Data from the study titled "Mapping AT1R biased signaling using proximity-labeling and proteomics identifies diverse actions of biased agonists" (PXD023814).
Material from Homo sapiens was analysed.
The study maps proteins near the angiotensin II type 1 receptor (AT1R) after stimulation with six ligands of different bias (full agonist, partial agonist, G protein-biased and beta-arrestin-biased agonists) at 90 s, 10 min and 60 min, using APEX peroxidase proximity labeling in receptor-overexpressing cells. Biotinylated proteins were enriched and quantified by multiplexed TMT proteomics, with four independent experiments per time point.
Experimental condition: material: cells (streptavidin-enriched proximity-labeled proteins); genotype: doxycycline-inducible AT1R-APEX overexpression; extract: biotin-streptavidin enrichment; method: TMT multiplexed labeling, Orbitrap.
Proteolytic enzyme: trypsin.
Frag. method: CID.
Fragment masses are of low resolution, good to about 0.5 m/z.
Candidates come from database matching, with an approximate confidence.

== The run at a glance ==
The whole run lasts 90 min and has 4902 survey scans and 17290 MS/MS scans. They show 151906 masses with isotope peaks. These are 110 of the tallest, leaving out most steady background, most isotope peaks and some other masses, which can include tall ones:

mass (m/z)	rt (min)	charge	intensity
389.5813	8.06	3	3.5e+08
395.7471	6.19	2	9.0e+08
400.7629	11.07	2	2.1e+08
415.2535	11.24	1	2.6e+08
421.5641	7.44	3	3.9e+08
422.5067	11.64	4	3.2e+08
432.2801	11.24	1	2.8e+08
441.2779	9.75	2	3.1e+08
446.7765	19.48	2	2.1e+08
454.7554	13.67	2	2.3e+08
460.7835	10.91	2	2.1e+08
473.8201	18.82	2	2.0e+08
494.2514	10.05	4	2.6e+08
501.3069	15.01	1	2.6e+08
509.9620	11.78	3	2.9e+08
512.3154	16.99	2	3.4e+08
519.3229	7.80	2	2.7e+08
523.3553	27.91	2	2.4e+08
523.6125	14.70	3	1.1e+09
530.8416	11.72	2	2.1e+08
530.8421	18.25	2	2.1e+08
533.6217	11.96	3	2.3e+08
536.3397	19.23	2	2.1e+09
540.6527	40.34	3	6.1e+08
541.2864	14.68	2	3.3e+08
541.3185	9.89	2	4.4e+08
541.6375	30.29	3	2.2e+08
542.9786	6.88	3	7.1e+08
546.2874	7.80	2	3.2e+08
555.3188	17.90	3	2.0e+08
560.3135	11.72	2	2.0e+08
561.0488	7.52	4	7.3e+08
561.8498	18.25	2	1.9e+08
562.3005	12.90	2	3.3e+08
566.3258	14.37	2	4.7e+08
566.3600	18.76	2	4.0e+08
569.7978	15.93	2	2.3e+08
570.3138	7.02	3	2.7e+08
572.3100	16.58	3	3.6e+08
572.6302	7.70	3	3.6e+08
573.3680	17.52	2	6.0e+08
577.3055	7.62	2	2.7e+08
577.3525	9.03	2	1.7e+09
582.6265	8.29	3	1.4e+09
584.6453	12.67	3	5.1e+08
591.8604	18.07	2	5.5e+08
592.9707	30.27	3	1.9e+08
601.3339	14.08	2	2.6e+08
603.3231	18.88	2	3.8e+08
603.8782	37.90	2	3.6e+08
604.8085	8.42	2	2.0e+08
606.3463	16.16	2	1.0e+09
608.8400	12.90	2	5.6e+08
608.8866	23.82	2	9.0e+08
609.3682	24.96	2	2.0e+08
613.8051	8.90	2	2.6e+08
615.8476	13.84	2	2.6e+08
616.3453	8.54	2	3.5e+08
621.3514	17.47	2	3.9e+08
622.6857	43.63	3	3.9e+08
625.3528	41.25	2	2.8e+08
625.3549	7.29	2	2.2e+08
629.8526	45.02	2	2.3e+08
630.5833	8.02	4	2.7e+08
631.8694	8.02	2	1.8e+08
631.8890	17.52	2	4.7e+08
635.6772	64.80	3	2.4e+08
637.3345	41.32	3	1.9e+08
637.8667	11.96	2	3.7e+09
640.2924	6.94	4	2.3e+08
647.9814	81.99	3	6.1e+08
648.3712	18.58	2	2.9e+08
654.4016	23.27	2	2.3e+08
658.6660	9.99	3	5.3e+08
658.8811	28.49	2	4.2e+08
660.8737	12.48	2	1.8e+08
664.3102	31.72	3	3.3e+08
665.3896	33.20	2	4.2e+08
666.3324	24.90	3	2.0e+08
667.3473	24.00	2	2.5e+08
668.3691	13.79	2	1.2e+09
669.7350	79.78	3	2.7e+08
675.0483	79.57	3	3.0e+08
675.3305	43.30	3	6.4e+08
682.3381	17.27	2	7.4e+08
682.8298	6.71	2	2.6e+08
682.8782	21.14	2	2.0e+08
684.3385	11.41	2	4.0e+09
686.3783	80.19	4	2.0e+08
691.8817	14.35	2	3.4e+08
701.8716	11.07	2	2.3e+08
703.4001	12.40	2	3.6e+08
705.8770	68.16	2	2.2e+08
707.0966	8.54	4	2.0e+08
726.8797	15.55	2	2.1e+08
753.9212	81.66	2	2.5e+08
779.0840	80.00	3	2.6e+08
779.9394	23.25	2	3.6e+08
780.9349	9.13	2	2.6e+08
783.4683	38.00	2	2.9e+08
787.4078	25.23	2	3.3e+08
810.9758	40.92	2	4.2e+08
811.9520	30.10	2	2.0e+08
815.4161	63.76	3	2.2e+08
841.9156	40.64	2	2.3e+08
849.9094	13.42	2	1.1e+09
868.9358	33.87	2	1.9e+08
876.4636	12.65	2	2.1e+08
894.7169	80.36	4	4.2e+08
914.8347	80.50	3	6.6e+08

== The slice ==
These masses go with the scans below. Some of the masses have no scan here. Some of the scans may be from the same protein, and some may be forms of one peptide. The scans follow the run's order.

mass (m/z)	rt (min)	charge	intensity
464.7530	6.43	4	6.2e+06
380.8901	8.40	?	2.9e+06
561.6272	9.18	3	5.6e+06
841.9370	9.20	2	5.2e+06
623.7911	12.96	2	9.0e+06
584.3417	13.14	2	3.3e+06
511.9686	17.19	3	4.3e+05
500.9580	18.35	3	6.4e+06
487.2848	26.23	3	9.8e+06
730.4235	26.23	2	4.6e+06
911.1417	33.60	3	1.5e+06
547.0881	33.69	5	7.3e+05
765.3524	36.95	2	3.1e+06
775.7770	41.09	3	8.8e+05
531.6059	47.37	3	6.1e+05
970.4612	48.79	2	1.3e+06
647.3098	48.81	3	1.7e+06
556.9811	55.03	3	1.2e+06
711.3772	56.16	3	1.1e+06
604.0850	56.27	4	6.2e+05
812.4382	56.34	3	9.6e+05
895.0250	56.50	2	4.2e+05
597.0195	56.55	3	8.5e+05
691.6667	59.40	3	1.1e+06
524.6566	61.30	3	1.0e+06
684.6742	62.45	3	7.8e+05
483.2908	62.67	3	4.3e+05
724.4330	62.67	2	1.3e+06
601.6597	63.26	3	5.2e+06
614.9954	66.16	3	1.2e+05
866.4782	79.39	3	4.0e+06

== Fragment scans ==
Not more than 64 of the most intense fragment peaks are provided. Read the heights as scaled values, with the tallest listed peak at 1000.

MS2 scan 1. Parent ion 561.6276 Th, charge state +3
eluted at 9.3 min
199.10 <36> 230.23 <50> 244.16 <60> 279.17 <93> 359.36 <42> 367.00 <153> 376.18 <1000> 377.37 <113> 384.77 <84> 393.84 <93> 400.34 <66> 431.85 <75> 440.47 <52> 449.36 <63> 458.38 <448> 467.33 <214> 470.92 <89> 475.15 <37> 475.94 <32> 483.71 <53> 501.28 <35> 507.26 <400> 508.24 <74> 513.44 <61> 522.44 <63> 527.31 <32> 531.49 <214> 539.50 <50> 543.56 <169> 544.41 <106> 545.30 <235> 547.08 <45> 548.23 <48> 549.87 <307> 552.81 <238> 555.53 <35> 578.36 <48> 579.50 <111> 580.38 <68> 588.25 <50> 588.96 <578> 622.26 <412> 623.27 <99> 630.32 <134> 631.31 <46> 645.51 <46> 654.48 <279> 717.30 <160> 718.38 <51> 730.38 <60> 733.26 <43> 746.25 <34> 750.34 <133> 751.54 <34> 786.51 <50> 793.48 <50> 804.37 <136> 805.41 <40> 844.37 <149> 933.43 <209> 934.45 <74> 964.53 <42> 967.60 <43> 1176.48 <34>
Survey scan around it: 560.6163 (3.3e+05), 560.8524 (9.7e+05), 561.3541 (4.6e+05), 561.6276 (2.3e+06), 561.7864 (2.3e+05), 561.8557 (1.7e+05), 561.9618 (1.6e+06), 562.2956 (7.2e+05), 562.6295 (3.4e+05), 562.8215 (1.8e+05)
Match: [+229.1629]-AVTESSEQDMK[+229.1629], 99%
Source protein: EH domain-binding protein 1 (EHBP1, Q8NDI1)
Fragment matches: y1 (376.18) | y1 13C (377.37) | b6-H2O²⁺ (393.84) | b2 (400.34) | b7-H2O²⁺ (458.38) | b7²⁺ (467.33) | y6²⁺ (483.71) | b3 (501.28) | y2 (507.26) | y2 13C (508.24) | y7²⁺ (527.31) | b8²⁺ (531.49) | b9²⁺ (588.96) | y3 (622.26) | y3 13C (623.27) | b4 (630.32) | b4 13C (631.31) | b10²⁺ (654.48) | b5 (717.30) | b5 13C (718.38) | y4 (750.34) | y4 13C (751.54) | b6 (804.37) | b6 13C (805.41) | b7 (933.43) | b7 13C (934.45) | b9 (1176.48)

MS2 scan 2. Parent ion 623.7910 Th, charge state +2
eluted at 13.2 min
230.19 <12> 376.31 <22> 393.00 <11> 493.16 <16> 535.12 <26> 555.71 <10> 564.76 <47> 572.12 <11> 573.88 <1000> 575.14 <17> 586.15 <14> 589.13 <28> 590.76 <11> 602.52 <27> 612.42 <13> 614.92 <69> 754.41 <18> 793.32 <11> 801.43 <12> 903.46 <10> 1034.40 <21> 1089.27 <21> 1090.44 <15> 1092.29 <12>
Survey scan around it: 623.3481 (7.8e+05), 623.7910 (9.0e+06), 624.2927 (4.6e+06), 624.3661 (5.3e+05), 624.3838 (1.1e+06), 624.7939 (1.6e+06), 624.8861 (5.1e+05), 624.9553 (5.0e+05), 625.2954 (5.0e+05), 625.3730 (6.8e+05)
Match: no peptide assigned

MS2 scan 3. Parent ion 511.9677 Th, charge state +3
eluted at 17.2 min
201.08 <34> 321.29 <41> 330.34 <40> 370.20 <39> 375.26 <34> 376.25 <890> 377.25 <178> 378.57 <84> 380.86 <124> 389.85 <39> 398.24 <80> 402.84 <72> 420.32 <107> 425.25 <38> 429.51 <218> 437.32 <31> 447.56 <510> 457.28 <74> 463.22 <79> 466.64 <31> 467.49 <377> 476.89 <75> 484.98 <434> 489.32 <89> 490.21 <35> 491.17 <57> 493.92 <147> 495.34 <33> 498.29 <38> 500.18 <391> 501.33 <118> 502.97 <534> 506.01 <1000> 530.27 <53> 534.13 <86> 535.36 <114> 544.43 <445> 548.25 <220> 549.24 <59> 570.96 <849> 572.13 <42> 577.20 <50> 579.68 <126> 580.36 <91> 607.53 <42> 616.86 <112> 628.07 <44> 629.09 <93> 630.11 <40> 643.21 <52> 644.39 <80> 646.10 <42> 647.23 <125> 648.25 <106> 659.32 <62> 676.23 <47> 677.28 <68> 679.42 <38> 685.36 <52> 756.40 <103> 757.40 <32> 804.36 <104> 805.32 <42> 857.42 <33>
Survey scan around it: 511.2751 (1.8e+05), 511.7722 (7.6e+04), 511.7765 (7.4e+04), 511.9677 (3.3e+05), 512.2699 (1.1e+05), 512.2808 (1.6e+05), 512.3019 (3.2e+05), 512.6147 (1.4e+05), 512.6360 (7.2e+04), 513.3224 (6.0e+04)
Match: [+229.1629]-AEAAALTETAK[+229.1629], 99%
Source protein: ATP-binding cassette sub-family C member 4 (ABCC4, O15439)
Fragment matches: y1 (376.25) | y1 13C (377.25) | b6²⁺ (378.57) | y5-H2O²⁺ (380.86) | y5²⁺ (389.85) | b7-H2O²⁺ (420.32) | b7²⁺ (429.51) | y2 (447.56) | b8-H2O²⁺ (484.98) | b8²⁺ (493.92) | p-H2O³⁺ (506.01) | b9-H2O²⁺ (535.36) | b9²⁺ (544.43) | y3 (548.25) | y3 13C (549.24) | b10-H2O²⁺ (570.96) | b10²⁺ (579.68) | b5 (643.21) | y4 (677.28) | b6 (756.40) | b6 13C (757.40) | b7 (857.42)

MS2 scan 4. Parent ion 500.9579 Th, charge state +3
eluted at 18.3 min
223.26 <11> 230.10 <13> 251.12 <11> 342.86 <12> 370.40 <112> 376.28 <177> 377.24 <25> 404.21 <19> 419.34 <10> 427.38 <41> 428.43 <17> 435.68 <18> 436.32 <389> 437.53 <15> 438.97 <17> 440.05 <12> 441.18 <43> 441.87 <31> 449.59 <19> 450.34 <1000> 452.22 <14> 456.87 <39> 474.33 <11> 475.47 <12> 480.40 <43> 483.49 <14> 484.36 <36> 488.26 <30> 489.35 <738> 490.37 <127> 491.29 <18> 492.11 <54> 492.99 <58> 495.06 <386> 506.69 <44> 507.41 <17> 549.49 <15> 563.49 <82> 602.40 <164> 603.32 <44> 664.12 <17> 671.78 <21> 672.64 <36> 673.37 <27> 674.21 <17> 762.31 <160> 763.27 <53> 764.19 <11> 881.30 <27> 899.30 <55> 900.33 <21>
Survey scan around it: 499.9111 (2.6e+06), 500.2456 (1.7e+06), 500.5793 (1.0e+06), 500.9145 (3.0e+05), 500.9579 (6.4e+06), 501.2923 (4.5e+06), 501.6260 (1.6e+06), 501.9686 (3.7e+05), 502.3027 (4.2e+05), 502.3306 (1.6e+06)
Match: [+229.1629]-LC[+57.0215]SGDHILK[+229.1629], 99%
Source protein: Multiple PDZ domain protein (MPDZ, O75970)
Fragment matches: y4²⁺ (370.40) | y1 (376.28) | y1 13C (377.24) | b6-H2O²⁺ (441.18) | b6²⁺ (450.34) | y2 (489.35) | y2 13C (490.37) | p-H2O³⁺ (495.06) | b7²⁺ (506.69) | b8²⁺ (563.49) | y3 (602.40) | y3 13C (603.32) | b5 (762.31) | b5 13C (763.27) | b6-H2O (881.30) | b6 (899.30) | b6 13C (900.33)

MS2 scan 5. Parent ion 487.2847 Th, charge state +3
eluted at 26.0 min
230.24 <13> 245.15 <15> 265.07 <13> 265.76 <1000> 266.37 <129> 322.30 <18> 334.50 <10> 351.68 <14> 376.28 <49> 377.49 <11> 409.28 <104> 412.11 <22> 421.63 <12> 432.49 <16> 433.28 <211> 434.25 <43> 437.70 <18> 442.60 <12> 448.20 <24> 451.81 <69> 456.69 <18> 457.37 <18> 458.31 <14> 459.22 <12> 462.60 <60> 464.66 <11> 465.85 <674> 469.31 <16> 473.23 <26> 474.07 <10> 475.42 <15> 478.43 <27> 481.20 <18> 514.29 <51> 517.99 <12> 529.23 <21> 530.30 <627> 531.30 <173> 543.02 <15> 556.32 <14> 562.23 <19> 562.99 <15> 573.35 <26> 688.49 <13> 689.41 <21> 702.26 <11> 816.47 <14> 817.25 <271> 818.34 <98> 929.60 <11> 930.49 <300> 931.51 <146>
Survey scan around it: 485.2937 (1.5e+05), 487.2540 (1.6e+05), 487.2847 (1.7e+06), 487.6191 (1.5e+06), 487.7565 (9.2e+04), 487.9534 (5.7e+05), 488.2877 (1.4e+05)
Match: [+229.1629]-ETIEDLPGK[+229.1629], 99%
Source protein: ATP-binding cassette sub-family C member 4 (ABCC4, O15439)
Fragment matches: y3²⁺ (265.76) | y1 (376.28) | b5²⁺ (409.28) | y2 (433.28) | y2 13C (434.25) | b6²⁺ (465.85) | b7²⁺ (514.29) | y3 (530.30) | y3 13C (531.30) | b3 (573.35) | b6 (930.49) | b6 13C (931.51)

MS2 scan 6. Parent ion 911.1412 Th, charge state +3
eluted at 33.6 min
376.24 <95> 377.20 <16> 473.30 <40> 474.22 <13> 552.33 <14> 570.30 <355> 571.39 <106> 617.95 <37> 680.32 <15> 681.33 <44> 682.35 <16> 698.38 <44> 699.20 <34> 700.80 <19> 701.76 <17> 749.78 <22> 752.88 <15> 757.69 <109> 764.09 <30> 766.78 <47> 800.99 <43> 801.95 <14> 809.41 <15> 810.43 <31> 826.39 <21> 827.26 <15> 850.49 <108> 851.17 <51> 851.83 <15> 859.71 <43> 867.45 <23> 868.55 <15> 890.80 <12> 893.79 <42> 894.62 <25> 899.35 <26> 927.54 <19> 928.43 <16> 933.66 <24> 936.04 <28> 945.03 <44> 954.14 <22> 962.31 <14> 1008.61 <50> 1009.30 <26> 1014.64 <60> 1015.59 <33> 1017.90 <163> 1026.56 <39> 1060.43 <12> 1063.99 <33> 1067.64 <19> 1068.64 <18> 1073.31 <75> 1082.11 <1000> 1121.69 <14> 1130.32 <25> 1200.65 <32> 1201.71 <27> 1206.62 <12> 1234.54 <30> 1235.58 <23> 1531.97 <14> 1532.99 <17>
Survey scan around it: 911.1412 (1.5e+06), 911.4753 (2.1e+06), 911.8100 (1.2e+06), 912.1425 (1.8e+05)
Match: [+229.1629]-METTHSFGNPSISVSTQQPPK[+229.1629], 99%
Source protein: Lipoma-preferred partner (LPP, Q93052)
Fragment matches: y1 (376.24) | y1 13C (377.20) | y2 (473.30) | y2 13C (474.22) | y3 (570.30) | y3 13C (571.39) | b9²⁺ (617.95) | y4 (698.38) | b12-H2O²⁺ or b12-NH3²⁺ (757.69) | b13-H2O²⁺ (800.99) | b14-H2O²⁺ (850.49) | b17-H2O²⁺ (1008.61) | y7 (1014.64) | y7 13C (1015.59) | b17²⁺ (1017.90) | b19²⁺ (1130.32) | y9 (1200.65) | y9 13C (1201.71) | b9 (1234.54) | b9 13C (1235.58)

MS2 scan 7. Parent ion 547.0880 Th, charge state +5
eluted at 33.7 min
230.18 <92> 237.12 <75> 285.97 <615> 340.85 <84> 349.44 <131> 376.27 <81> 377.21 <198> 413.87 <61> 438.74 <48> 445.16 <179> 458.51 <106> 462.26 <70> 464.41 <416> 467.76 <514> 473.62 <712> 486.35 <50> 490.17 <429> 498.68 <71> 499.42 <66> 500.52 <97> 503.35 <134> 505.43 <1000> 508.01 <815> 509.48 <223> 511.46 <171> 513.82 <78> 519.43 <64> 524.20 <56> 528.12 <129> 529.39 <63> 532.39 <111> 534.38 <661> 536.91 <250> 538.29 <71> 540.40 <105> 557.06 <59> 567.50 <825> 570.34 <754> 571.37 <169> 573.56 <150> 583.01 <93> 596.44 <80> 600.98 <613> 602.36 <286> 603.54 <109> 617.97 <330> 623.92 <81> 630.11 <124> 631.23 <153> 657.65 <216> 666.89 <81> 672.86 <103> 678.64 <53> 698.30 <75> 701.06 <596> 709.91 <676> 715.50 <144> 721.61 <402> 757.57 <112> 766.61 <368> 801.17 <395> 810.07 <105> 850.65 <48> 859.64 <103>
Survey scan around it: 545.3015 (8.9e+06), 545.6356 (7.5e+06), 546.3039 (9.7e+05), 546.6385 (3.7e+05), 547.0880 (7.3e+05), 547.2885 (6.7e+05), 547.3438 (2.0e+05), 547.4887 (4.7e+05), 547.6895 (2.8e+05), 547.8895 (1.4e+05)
Same neutral mass as scan 6, in a different charge state and at about the same time. The peaks in common include that scan's b9²⁺, y1, y3 and y4.
Match: [+229.1629]-METTHSFGNPSISVSTQQPPK[+229.1629], 99%
Source protein: Lipoma-preferred partner (LPP, Q93052)
Fragment matches: y2²⁺ (237.12) | y1 (376.27) | y5²⁺ (413.87) | a2 (462.26) | y6²⁺ (464.41) | b2 (490.17) | y7²⁺ (508.01) | b7²⁺ (532.39) | y3 (570.34) | y3 13C (571.37) | y9²⁺ (600.98) | b9²⁺ (617.97) | y4 (698.30) | y11²⁺ (701.06) | b11²⁺ (709.91) | b12-H2O²⁺ (757.57) | b12²⁺ (766.61) | b13²⁺ (810.07) | b14²⁺ (859.64)

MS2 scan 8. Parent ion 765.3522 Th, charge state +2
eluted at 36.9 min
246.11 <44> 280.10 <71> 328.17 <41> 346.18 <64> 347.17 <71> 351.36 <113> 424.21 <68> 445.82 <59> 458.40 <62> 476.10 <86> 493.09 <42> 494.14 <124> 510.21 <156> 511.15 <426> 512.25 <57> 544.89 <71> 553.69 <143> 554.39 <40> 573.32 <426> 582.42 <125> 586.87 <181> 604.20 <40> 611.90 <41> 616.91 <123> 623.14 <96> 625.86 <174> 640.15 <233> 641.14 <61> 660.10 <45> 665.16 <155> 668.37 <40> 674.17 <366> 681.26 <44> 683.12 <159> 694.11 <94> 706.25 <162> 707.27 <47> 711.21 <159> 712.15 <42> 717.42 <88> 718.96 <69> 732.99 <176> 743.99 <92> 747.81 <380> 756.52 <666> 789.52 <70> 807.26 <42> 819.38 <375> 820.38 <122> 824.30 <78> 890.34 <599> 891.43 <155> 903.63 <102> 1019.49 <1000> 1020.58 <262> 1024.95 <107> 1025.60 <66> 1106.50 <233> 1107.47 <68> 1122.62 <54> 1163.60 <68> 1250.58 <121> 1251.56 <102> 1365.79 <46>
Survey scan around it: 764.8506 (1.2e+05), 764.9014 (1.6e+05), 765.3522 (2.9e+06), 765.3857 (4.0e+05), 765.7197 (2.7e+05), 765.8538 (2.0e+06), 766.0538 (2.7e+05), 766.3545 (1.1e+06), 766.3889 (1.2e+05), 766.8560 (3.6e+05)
Match: [+229.1629]-MDTELAESGSNF, 99%
Source protein: ATP-binding cassette sub-family C member 4 (ABCC4, O15439)
Fragment matches: y2 (280.10) | y4 (424.21) | b2 (476.10) | y5-H2O (493.09) | y5-NH3 (494.14) | y5 (511.15) | y5 13C (512.25) | y6-NH3 (623.14) | y6 (640.15) | y6 13C (641.14) | y7-NH3 (694.11) | b4 (706.25) | b4 13C (707.27) | y7 (711.21) | y7 13C (712.15) | p-H2O²⁺ (756.52) | y8-NH3 (807.26) | b5 (819.38) | b5 13C (820.38) | y8 (824.30) | b6 (890.34) | b6 13C (891.43) | b7 (1019.49) | b7 13C (1020.58) | b8 (1106.50) | b8 13C (1107.47) | b9 (1163.60) | b10 (1250.58) | b10 13C (1251.56)

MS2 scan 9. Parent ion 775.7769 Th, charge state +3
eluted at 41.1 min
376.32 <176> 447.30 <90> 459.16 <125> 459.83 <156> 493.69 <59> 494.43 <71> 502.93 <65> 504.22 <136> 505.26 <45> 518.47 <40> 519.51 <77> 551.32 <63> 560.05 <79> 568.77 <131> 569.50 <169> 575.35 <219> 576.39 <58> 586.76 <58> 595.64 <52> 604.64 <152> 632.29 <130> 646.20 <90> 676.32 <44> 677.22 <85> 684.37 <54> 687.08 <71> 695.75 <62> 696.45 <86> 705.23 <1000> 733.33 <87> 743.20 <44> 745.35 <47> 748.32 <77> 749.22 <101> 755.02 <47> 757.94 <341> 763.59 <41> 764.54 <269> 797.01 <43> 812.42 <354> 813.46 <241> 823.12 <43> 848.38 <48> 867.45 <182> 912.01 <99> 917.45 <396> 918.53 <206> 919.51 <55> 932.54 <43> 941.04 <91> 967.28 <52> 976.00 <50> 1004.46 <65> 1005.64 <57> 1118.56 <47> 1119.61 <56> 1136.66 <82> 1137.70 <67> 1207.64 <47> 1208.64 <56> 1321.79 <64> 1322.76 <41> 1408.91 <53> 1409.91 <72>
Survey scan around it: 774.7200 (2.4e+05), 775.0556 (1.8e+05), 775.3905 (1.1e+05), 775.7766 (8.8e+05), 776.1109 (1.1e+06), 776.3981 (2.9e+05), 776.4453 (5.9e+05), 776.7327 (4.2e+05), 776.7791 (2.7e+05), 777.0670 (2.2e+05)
Match: [+229.1629]-LLEVQPQVANSPSSAAQK[+229.1629], 99%
Source protein: EH domain-binding protein 1 (EHBP1, Q8NDI1)
Fragment matches: y1 (376.32) | y7²⁺ (459.16) | y2 (504.22) | y2 13C (505.26) | b8²⁺ (568.77) | y3 (575.35) | y3 13C (576.39) | b9²⁺ (604.64) | y4 (646.20) | b4 (684.37) | b11²⁺ (705.23) | y5 (733.33) | y13-H2O²⁺ (748.32) | b13²⁺ (797.01) | b5 (812.42) | b15-H2O²⁺ or b15-NH3²⁺ (867.45) | y7 (917.45) | y7 13C (918.53) | y8 (1004.46) | b8-NH3 (1119.61) | b8 (1136.66) | b8 13C (1137.70) | b9 (1207.64) | b10 (1321.79) | b10 13C (1322.76)

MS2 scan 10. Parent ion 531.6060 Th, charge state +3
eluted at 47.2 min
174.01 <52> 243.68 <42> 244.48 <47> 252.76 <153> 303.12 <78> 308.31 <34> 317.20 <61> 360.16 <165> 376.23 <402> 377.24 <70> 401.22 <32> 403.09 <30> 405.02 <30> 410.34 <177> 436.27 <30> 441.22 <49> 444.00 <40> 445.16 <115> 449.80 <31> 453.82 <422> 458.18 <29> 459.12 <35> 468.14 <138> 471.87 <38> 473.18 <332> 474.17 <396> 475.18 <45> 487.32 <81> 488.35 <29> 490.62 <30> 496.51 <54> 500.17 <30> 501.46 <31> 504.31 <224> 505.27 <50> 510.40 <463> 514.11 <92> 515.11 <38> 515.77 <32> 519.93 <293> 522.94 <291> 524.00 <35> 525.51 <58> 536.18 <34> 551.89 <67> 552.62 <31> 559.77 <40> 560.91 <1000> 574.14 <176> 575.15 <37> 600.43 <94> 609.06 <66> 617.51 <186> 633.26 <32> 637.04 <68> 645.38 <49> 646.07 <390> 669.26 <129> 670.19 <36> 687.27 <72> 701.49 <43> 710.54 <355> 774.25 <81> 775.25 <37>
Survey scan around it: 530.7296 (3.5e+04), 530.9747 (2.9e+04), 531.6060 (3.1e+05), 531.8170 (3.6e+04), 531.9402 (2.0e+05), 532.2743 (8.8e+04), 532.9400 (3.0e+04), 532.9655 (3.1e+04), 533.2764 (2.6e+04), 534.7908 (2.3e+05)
Match: [+42.0106]-MEGLTLSDAEQK[+229.1629], 99%
Source protein: RalBP1-associated Eps domain-containing protein 1 (REPS1, Q96D71)
Fragment matches: b1 (174.01) | y2²⁺ (252.76) | b2 (303.12) | b3 (360.16) | y1 (376.23) | y1 13C (377.24) | y5²⁺ (410.34) | y6²⁺ (453.82) | b4 (473.18) | y2-NH3 (487.32) | y2-NH3 13C (488.35) | y2 (504.31) | y2 13C (505.27) | y7²⁺ (510.40) | y8²⁺ (560.91) | b5 (574.14) | b5 13C (575.15) | b11-H2O²⁺ (600.43) | y9²⁺ (617.51) | y3 (633.26) | y10²⁺ (646.07) | b6-H2O (669.26) | b6-H2O 13C (670.19) | b6 (687.27) | y11²⁺ (710.54) | b7 (774.25) | b7 13C (775.25)

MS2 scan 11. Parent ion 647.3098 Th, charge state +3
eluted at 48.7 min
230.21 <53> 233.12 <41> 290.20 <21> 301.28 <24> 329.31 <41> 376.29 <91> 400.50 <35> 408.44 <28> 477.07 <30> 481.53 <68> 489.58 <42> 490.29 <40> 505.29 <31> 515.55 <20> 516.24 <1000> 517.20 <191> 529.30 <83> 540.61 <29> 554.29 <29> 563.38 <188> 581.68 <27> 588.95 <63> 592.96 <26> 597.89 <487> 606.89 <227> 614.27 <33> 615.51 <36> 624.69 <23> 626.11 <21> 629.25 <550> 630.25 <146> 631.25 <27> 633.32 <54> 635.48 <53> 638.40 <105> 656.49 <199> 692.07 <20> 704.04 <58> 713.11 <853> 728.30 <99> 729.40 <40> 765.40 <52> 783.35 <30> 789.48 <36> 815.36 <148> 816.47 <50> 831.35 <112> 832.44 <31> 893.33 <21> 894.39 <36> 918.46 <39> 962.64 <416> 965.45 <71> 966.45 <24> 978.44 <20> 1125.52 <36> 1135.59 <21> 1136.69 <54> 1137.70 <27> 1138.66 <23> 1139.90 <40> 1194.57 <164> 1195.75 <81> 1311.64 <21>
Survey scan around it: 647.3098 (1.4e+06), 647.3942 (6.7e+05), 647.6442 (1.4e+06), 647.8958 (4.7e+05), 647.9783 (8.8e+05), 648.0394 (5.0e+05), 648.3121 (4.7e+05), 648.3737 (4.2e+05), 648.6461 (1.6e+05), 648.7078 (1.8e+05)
Match: [+229.1629]-LEEDDMYSVLPEDR, 99%
Source protein: ATP-binding cassette sub-family C member 4 (ABCC4, O15439)
Fragment matches: y2 (290.20) | y4 (516.24) | y4 13C (517.20) | b7-H2O²⁺ (554.29) | b7²⁺ (563.38) | b8-H2O²⁺ (597.89) | b8²⁺ (606.89) | y5 (629.25) | y5 13C (630.25) | b9²⁺ (656.49) | b10²⁺ (713.11) | y6 (728.30) | y6 13C (729.40) | y7 (815.36) | y7 13C (816.47) | b5 (831.35) | b5 13C (832.44) | y8 (978.44) | b7 (1125.52) | b8-H2O (1194.57) | b8-H2O 13C (1195.75) | b9 (1311.64)

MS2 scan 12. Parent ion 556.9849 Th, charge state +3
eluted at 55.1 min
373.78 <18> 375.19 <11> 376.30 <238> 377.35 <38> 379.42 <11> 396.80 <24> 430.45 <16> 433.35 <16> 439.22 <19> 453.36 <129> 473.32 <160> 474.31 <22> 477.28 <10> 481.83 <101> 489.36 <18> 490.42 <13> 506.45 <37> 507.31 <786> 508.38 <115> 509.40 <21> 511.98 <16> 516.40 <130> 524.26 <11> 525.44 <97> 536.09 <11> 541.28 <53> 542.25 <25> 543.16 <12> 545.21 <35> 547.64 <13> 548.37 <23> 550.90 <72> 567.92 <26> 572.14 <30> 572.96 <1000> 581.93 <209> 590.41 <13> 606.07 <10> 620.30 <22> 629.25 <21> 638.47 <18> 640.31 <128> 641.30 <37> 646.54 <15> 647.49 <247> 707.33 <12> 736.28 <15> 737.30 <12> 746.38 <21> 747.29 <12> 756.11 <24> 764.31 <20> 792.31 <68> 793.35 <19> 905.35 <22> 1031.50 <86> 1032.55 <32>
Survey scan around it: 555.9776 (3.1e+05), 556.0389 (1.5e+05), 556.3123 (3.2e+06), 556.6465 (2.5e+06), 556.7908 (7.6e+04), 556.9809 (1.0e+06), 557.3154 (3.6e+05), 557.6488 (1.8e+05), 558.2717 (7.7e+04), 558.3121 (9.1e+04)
Match: [+229.1629]-GDGGIYIGSIMK[+229.1629], 99%
Source protein: Segment polarity protein dishevelled homolog DVL-2 (DVL2, O14641) (or a close relative)
Fragment matches: y1 (376.30) | y1 13C (377.35) | b6²⁺ (396.80) | b7²⁺ (453.36) | b8²⁺ (481.83) | y2 (507.31) | y2 13C (508.38) | b4 or b9-H2O²⁺ (516.40) | b9²⁺ (525.44) | b10-H2O²⁺ (572.96) | b10²⁺ (581.93) | y3 (620.30) | b5 (629.25) | b11²⁺ (647.49) | y5-H2O (746.38) | y5-H2O 13C (747.29) | b6 (792.31) | b6 13C (793.35) | b7 (905.35) | b9-H2O (1031.50) | b9-H2O 13C (1032.55)

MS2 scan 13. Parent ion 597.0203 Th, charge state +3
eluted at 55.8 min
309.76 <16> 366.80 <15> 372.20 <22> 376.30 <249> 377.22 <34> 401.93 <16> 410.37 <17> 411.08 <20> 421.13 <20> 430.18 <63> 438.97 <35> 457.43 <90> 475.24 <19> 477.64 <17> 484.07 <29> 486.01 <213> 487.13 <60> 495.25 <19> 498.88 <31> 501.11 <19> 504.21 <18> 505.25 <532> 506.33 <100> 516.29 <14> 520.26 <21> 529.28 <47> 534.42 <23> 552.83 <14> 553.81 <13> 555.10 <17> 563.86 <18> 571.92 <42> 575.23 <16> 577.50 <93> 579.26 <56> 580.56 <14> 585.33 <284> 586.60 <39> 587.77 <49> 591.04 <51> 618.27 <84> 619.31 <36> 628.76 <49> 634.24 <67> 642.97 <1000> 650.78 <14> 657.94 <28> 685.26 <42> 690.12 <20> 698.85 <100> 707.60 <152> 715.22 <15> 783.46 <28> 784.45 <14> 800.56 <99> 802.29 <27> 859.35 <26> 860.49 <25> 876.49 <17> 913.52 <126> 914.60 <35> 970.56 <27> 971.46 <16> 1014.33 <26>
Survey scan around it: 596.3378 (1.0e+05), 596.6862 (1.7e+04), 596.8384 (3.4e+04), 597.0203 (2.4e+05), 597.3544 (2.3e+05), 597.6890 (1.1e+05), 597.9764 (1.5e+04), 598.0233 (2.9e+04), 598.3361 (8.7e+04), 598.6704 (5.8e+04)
Match: [+229.1629]-LQTLDIGSNLEK[+229.1629], 99%
Source protein: EH domain-binding protein 1 (EHBP1, Q8NDI1)
Fragment matches: y1 (376.30) | y1 13C (377.22) | y6²⁺ (438.97) | b6²⁺ (457.43) | b7²⁺ (486.01) | y2 (505.25) | y2 13C (506.33) | b8²⁺ (529.28) | b9-H2O²⁺ (577.50) | y3 (618.27) | y3 13C (619.31) | b10²⁺ (642.97) | b4 (685.26) | b11-H2O²⁺ or b11-NH3²⁺ (698.85) | b11²⁺ (707.60) | b5-NH3 (783.46) | b5-NH3 13C (784.45) | b5 (800.56) | b6 (913.52) | b6 13C (914.60) | b7 (970.56) | b7 13C (971.46)

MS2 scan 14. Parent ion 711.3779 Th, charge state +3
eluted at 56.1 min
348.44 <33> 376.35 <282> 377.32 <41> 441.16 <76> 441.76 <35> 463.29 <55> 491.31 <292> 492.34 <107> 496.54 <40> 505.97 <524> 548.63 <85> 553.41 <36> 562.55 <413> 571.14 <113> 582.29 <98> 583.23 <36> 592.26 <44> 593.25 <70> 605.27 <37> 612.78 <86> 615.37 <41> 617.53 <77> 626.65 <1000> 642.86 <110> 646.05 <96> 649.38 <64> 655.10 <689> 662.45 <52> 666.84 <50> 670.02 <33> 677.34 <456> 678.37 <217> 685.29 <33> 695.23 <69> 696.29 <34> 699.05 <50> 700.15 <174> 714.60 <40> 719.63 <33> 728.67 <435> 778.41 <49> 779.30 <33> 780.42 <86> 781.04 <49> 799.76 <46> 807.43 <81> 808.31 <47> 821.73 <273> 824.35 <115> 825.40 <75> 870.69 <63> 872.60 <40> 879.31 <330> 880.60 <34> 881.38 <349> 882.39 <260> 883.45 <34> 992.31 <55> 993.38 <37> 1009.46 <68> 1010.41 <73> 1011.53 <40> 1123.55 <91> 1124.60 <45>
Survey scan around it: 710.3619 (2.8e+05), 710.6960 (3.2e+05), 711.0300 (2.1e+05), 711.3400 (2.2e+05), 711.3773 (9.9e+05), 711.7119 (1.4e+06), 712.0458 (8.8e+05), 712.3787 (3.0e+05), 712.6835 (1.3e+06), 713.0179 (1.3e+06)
Match: [+229.1629]-SQHLGEELQGFWDK[+229.1629], 99%
Source protein: ATP-binding cassette sub-family C member 4 (ABCC4, O15439)
Fragment matches: y1 (376.35) | y1 13C (377.32) | y2 (491.31) | y2 13C (492.34) | b7²⁺ (505.97) | b8²⁺ (562.55) | b3 (582.29) | b3 13C (583.23) | y8²⁺ or b9²⁺ (626.65) | b10-H2O²⁺ (646.05) | b10²⁺ (655.10) | y3 (677.34) | b11²⁺ (728.67) | y4-NH3 (807.43) | y4-NH3 13C (808.31) | b12²⁺ (821.73) | y4 (824.35) | y4 13C (825.40) | b13²⁺ (879.31) | y5 or b6 (881.38) | y6 (1009.46) | b7 (1010.41) | b7 13C (1011.53) | b8 (1123.55) | b8 13C (1124.60)

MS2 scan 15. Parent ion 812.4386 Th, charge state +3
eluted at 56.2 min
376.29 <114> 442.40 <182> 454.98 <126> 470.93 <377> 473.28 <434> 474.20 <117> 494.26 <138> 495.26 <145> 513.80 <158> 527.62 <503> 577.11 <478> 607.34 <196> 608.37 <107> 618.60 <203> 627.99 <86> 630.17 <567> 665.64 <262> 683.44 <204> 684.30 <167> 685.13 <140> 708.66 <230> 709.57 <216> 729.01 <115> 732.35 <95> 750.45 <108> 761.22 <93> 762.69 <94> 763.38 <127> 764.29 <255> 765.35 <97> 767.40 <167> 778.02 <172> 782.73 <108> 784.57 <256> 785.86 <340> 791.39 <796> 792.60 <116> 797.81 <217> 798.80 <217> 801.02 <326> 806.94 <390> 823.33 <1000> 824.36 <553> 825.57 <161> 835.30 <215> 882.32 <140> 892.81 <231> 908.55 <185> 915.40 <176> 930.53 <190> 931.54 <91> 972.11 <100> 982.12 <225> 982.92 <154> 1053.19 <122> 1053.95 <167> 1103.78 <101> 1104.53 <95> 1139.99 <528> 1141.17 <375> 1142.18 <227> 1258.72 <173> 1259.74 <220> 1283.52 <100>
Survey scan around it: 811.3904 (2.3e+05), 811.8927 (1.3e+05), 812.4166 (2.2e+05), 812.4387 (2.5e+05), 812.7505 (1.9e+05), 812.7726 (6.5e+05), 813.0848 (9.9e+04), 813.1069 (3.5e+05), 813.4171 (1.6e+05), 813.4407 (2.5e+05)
Match: no reliable match

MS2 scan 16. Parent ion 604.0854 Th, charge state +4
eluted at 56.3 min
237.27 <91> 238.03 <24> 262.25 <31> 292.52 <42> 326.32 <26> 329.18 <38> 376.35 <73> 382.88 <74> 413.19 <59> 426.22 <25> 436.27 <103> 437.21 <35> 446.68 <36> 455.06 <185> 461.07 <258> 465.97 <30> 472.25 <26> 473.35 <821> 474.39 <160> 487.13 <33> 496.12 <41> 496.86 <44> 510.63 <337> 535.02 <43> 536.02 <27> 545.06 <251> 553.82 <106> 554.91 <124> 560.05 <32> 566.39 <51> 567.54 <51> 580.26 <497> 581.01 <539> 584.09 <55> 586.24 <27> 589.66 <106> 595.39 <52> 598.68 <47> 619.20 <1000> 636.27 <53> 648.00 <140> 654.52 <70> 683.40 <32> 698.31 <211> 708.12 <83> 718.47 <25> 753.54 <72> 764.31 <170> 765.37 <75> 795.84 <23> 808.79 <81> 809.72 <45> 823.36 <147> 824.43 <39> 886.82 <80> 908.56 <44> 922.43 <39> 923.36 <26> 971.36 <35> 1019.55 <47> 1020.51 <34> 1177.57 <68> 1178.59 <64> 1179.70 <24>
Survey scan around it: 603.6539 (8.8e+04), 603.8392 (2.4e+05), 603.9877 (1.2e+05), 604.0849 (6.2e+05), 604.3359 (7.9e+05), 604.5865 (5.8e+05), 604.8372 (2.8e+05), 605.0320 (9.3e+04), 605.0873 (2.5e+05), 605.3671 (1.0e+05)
Match: [+229.1629]-TYITDPVSAPC[+57.0215]APPLQPK[+229.1629], 90%
Source protein: Lipoma-preferred partner (LPP, Q93052)
Fragment matches: y2²⁺ (237.27) | y1 (376.35) | y6²⁺ (455.06) | b6²⁺ (461.07) | y2 (473.35) | y2 13C (474.39) | b7²⁺ (510.63) | b8²⁺ (553.82) | b9-H2O²⁺ (580.26) | b9²⁺ (589.66) | y9²⁺ (619.20) | y10²⁺ (654.52) | y11²⁺ (698.31) | b12²⁺ (753.54) | y13²⁺ (795.84) | b5 (823.36) | b5 13C (824.43) | y6 (908.56) | b9 (1177.57) | b9 13C (1178.59)

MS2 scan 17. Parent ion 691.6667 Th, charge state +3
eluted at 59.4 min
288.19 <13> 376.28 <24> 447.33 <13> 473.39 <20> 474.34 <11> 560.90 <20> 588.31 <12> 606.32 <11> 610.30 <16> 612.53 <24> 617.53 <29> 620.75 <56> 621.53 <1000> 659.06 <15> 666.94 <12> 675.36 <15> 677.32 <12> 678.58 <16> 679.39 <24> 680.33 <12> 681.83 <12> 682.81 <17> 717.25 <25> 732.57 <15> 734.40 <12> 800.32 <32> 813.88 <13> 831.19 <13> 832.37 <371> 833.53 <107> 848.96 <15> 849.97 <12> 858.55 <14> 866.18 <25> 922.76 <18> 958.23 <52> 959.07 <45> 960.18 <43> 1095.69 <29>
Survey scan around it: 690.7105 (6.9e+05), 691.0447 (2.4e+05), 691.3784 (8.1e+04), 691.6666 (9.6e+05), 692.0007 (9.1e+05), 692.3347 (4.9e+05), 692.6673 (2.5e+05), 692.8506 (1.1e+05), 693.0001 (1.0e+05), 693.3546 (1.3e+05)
Match: unidentified

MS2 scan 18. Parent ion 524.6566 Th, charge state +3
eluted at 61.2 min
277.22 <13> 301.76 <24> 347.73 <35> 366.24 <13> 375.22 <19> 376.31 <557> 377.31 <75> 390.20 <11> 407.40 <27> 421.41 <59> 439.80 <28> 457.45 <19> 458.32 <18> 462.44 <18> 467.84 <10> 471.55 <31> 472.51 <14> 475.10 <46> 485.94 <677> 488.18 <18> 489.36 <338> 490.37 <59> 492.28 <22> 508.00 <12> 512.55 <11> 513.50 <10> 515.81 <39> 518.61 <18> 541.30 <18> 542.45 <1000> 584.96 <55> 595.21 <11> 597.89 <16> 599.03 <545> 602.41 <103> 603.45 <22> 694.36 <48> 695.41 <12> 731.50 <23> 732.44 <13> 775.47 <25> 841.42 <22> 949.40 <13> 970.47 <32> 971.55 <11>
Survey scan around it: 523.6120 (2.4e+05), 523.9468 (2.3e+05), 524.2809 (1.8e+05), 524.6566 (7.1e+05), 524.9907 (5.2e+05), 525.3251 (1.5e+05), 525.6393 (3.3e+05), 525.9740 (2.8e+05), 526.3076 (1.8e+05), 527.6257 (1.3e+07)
Match: [+229.1629]-HVEVFELLK[+229.1629], 99%
Source protein: Multiple PDZ domain protein (MPDZ, O75970)
Fragment matches: y3²⁺ (301.76) | b4²⁺ (347.73) | y1 (376.31) | y1 13C (377.31) | b5²⁺ (421.41) | y5²⁺ (439.80) | b6²⁺ (485.94) | y2 (489.36) | y2 13C (490.37) | b7²⁺ (542.45) | b8²⁺ (599.03) | y3 (602.41) | b4 (694.36) | b4 13C (695.41) | y4 (731.50) | y4 13C (732.44) | b5 (841.42) | b6 (970.47) | b6 13C (971.55)

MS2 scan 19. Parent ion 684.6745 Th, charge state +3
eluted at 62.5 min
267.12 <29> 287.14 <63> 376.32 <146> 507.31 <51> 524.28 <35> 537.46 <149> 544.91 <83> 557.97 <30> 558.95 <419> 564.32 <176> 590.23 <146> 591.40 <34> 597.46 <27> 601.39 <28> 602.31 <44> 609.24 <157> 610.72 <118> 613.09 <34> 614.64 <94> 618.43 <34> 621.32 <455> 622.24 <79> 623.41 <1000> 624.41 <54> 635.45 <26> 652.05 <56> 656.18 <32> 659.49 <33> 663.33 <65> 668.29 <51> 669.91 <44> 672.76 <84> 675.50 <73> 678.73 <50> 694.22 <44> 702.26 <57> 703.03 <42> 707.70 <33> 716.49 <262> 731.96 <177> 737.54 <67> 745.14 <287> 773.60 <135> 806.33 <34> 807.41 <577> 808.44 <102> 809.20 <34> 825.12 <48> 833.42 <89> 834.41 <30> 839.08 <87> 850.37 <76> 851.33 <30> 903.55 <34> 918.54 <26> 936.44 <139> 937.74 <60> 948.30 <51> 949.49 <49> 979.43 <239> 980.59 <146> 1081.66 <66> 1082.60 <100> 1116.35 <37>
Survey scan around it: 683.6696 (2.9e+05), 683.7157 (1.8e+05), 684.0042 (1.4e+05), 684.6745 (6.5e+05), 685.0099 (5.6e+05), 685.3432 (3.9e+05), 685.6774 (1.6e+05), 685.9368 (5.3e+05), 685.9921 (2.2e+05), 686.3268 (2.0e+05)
Match: [+229.1629]-MNDFLEHEWGGMK[+229.1629], 99%
Source protein: Ras GTPase-activating protein nGAP (RASAL2, Q9UJF2)
Fragment matches: y1 (376.32) | y2 (507.31) | y7²⁺ (537.46) | b7²⁺ (558.95) | y3 (564.32) | b3 (590.23) | b3 13C (591.40) | y4 (621.32) | y4 13C (622.24) | b8²⁺ (623.41) | b9²⁺ (716.49) | y10²⁺ (731.96) | b10²⁺ (745.14) | b11²⁺ (773.60) | y5 (807.41) | y5 13C (808.44) | b5-NH3 (833.42) | b5-NH3 13C (834.41) | b12²⁺ (839.08) | b5 (850.37) | b5 13C (851.33) | y6 (936.44) | b6 (979.43) | b6 13C (980.59)

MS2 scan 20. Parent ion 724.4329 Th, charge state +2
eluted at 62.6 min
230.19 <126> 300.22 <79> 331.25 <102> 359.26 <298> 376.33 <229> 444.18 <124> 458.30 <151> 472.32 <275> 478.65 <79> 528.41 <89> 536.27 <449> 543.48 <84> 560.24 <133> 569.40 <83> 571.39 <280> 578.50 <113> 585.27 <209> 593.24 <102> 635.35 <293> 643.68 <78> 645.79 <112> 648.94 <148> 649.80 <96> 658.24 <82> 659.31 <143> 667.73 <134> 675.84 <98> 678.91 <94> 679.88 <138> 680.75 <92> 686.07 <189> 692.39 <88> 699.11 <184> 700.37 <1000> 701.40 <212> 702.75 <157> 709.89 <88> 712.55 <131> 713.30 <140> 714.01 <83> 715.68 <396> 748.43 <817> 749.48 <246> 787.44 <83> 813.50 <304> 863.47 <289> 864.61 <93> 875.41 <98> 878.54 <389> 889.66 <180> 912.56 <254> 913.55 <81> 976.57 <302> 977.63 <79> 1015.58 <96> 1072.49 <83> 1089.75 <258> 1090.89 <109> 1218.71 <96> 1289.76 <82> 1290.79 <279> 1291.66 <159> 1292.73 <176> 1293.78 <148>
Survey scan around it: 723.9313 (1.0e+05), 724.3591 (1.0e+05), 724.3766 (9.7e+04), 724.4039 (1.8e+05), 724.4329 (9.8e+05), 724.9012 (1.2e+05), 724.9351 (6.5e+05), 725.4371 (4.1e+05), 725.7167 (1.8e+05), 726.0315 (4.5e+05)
Match: [+229.1629]-EILDLVC[+57.0215]K[+229.1629], 99%
Source protein: Terminal uridylyltransferase 4 (TUT4, Q5TAX3)
Fragment matches: a1 (331.25) | b1 (359.26) | y1 (376.33) | b2 (472.32) | y2 (536.27) | b3 (585.27) | y3 (635.35) | b4 (700.37) | b4 13C (701.40) | p-H2O²⁺ (715.68) | y4 (748.43) | y4 13C (749.48) | b5 (813.50) | y5 (863.47) | y5 13C (864.61) | b6 (912.56) | b6 13C (913.55) | y6 (976.57) | y6 13C (977.63) | b7 (1072.49) | y7 (1089.75) | y7 13C (1090.89)

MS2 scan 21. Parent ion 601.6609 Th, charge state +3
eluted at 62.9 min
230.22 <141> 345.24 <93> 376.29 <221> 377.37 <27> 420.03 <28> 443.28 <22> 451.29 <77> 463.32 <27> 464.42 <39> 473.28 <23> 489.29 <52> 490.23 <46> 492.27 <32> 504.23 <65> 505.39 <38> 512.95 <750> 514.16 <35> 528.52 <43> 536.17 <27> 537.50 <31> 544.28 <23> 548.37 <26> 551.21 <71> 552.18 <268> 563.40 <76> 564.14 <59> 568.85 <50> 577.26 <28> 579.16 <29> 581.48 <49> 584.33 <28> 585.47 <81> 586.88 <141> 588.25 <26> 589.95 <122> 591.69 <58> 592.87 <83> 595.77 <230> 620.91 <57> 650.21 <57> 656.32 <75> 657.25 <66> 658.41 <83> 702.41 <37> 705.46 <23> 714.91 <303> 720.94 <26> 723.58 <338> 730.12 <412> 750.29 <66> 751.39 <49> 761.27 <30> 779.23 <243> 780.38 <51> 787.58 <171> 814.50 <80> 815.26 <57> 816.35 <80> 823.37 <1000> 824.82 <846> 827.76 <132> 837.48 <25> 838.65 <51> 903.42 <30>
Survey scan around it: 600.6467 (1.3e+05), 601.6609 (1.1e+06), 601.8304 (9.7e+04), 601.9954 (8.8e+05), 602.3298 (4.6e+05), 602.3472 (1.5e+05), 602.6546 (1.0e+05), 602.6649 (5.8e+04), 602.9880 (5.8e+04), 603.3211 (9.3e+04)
Match: no peptide assigned

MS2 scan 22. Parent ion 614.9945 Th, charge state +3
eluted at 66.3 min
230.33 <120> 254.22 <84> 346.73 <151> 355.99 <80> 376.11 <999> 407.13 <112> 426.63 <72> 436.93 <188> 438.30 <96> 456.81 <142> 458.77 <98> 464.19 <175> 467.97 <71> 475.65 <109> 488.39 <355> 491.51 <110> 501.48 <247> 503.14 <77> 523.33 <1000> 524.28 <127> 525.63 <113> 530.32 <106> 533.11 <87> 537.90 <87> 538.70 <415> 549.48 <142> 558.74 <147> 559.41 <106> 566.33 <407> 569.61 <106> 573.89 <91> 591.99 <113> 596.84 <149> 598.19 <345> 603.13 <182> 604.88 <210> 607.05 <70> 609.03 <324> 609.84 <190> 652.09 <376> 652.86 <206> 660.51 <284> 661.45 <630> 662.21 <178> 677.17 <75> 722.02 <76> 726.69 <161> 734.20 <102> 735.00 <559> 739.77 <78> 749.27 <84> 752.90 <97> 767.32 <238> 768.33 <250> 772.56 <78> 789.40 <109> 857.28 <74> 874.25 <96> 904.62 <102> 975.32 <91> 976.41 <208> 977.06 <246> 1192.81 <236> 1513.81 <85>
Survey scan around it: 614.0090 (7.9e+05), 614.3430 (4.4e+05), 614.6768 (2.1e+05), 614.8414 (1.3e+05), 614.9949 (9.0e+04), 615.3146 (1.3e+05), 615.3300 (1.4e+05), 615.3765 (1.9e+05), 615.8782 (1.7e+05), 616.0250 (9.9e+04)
Match: [+229.1629]-ALM[+15.9949]VEWTDEFK[+229.1629], 99%
Source protein: Signal transducing adapter molecule 1 (STAM, Q92783)
Fragment matches: y1 (376.11) | b6²⁺ (488.39) | y2 (523.33) | y2 13C (524.28) | b7²⁺ (538.70) | p-H2O³⁺ (609.03) | y3 or b9-H2O²⁺ (652.09) | b10²⁺ (734.20) | y4-H2O (749.27) | y4 (767.32) | b5 (789.40) | b6 (975.32)

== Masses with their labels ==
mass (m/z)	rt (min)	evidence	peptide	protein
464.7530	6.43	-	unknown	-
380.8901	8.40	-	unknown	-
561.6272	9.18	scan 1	[+229.1629]-AVTESSEQDMK[+229.1629]	EHBP1
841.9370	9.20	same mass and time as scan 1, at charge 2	[+229.1629]-AVTESSEQDMK[+229.1629]	EHBP1
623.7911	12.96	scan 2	unknown	-
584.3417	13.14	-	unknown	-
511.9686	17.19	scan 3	[+229.1629]-AEAAALTETAK[+229.1629]	ABCC4
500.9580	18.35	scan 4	[+229.1629]-LC[+57.0215]SGDHILK[+229.1629]	MPDZ
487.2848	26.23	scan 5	[+229.1629]-ETIEDLPGK[+229.1629]	ABCC4
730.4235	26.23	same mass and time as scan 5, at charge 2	[+229.1629]-ETIEDLPGK[+229.1629]	ABCC4
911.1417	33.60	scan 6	[+229.1629]-METTHSFGNPSISVSTQQPPK[+229.1629]	LPP
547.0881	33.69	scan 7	[+229.1629]-METTHSFGNPSISVSTQQPPK[+229.1629]	LPP
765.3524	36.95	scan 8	[+229.1629]-MDTELAESGSNF	ABCC4
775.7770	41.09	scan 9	[+229.1629]-LLEVQPQVANSPSSAAQK[+229.1629]	EHBP1
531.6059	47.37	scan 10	[+42.0106]-MEGLTLSDAEQK[+229.1629]	REPS1
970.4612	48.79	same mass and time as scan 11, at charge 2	[+229.1629]-LEEDDMYSVLPEDR	ABCC4
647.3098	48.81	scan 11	[+229.1629]-LEEDDMYSVLPEDR	ABCC4
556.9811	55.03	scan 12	[+229.1629]-GDGGIYIGSIMK[+229.1629]	DVL2 (or a close relative)
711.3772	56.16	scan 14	[+229.1629]-SQHLGEELQGFWDK[+229.1629]	ABCC4
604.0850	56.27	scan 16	[+229.1629]-TYITDPVSAPC[+57.0215]APPLQPK[+229.1629]	LPP
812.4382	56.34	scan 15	unknown	-
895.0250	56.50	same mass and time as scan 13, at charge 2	[+229.1629]-LQTLDIGSNLEK[+229.1629]	EHBP1
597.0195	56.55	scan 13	[+229.1629]-LQTLDIGSNLEK[+229.1629]	EHBP1
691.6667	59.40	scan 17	unknown	-
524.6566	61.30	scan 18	[+229.1629]-HVEVFELLK[+229.1629]	MPDZ
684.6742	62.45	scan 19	[+229.1629]-MNDFLEHEWGGMK[+229.1629]	RASAL2
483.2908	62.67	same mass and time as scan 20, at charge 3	[+229.1629]-EILDLVC[+57.0215]K[+229.1629]	TUT4
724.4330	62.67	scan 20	[+229.1629]-EILDLVC[+57.0215]K[+229.1629]	TUT4
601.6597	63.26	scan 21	unknown	-
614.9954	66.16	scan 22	[+229.1629]-ALM[+15.9949]VEWTDEFK[+229.1629]	STAM
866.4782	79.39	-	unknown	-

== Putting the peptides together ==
- Scans 1, 9 and 13: 3 peptides of EH domain-binding protein 1 (EHBP1, Q8NDI1). These scans cover residues 723-734 and 954-982 of its 1231 residues.
- Scans 3, 5, 8, 11 and 14: 5 peptides of ATP-binding cassette sub-family C member 4 (ABCC4, O15439). These scans cover residues 39-66, 1157-1177 and 1279-1289 of its 1325 residues.
- Scans 4 and 18: 2 peptides of Multiple PDZ domain protein (MPDZ, O75970). These scans cover residues 134-142 and 296-304 of its 2070 residues.
- Scans 6, 7 and 16: 2 peptides of Lipoma-preferred partner (LPP, Q93052). These scans cover residues 23-43 and 354-371 of its 612 residues.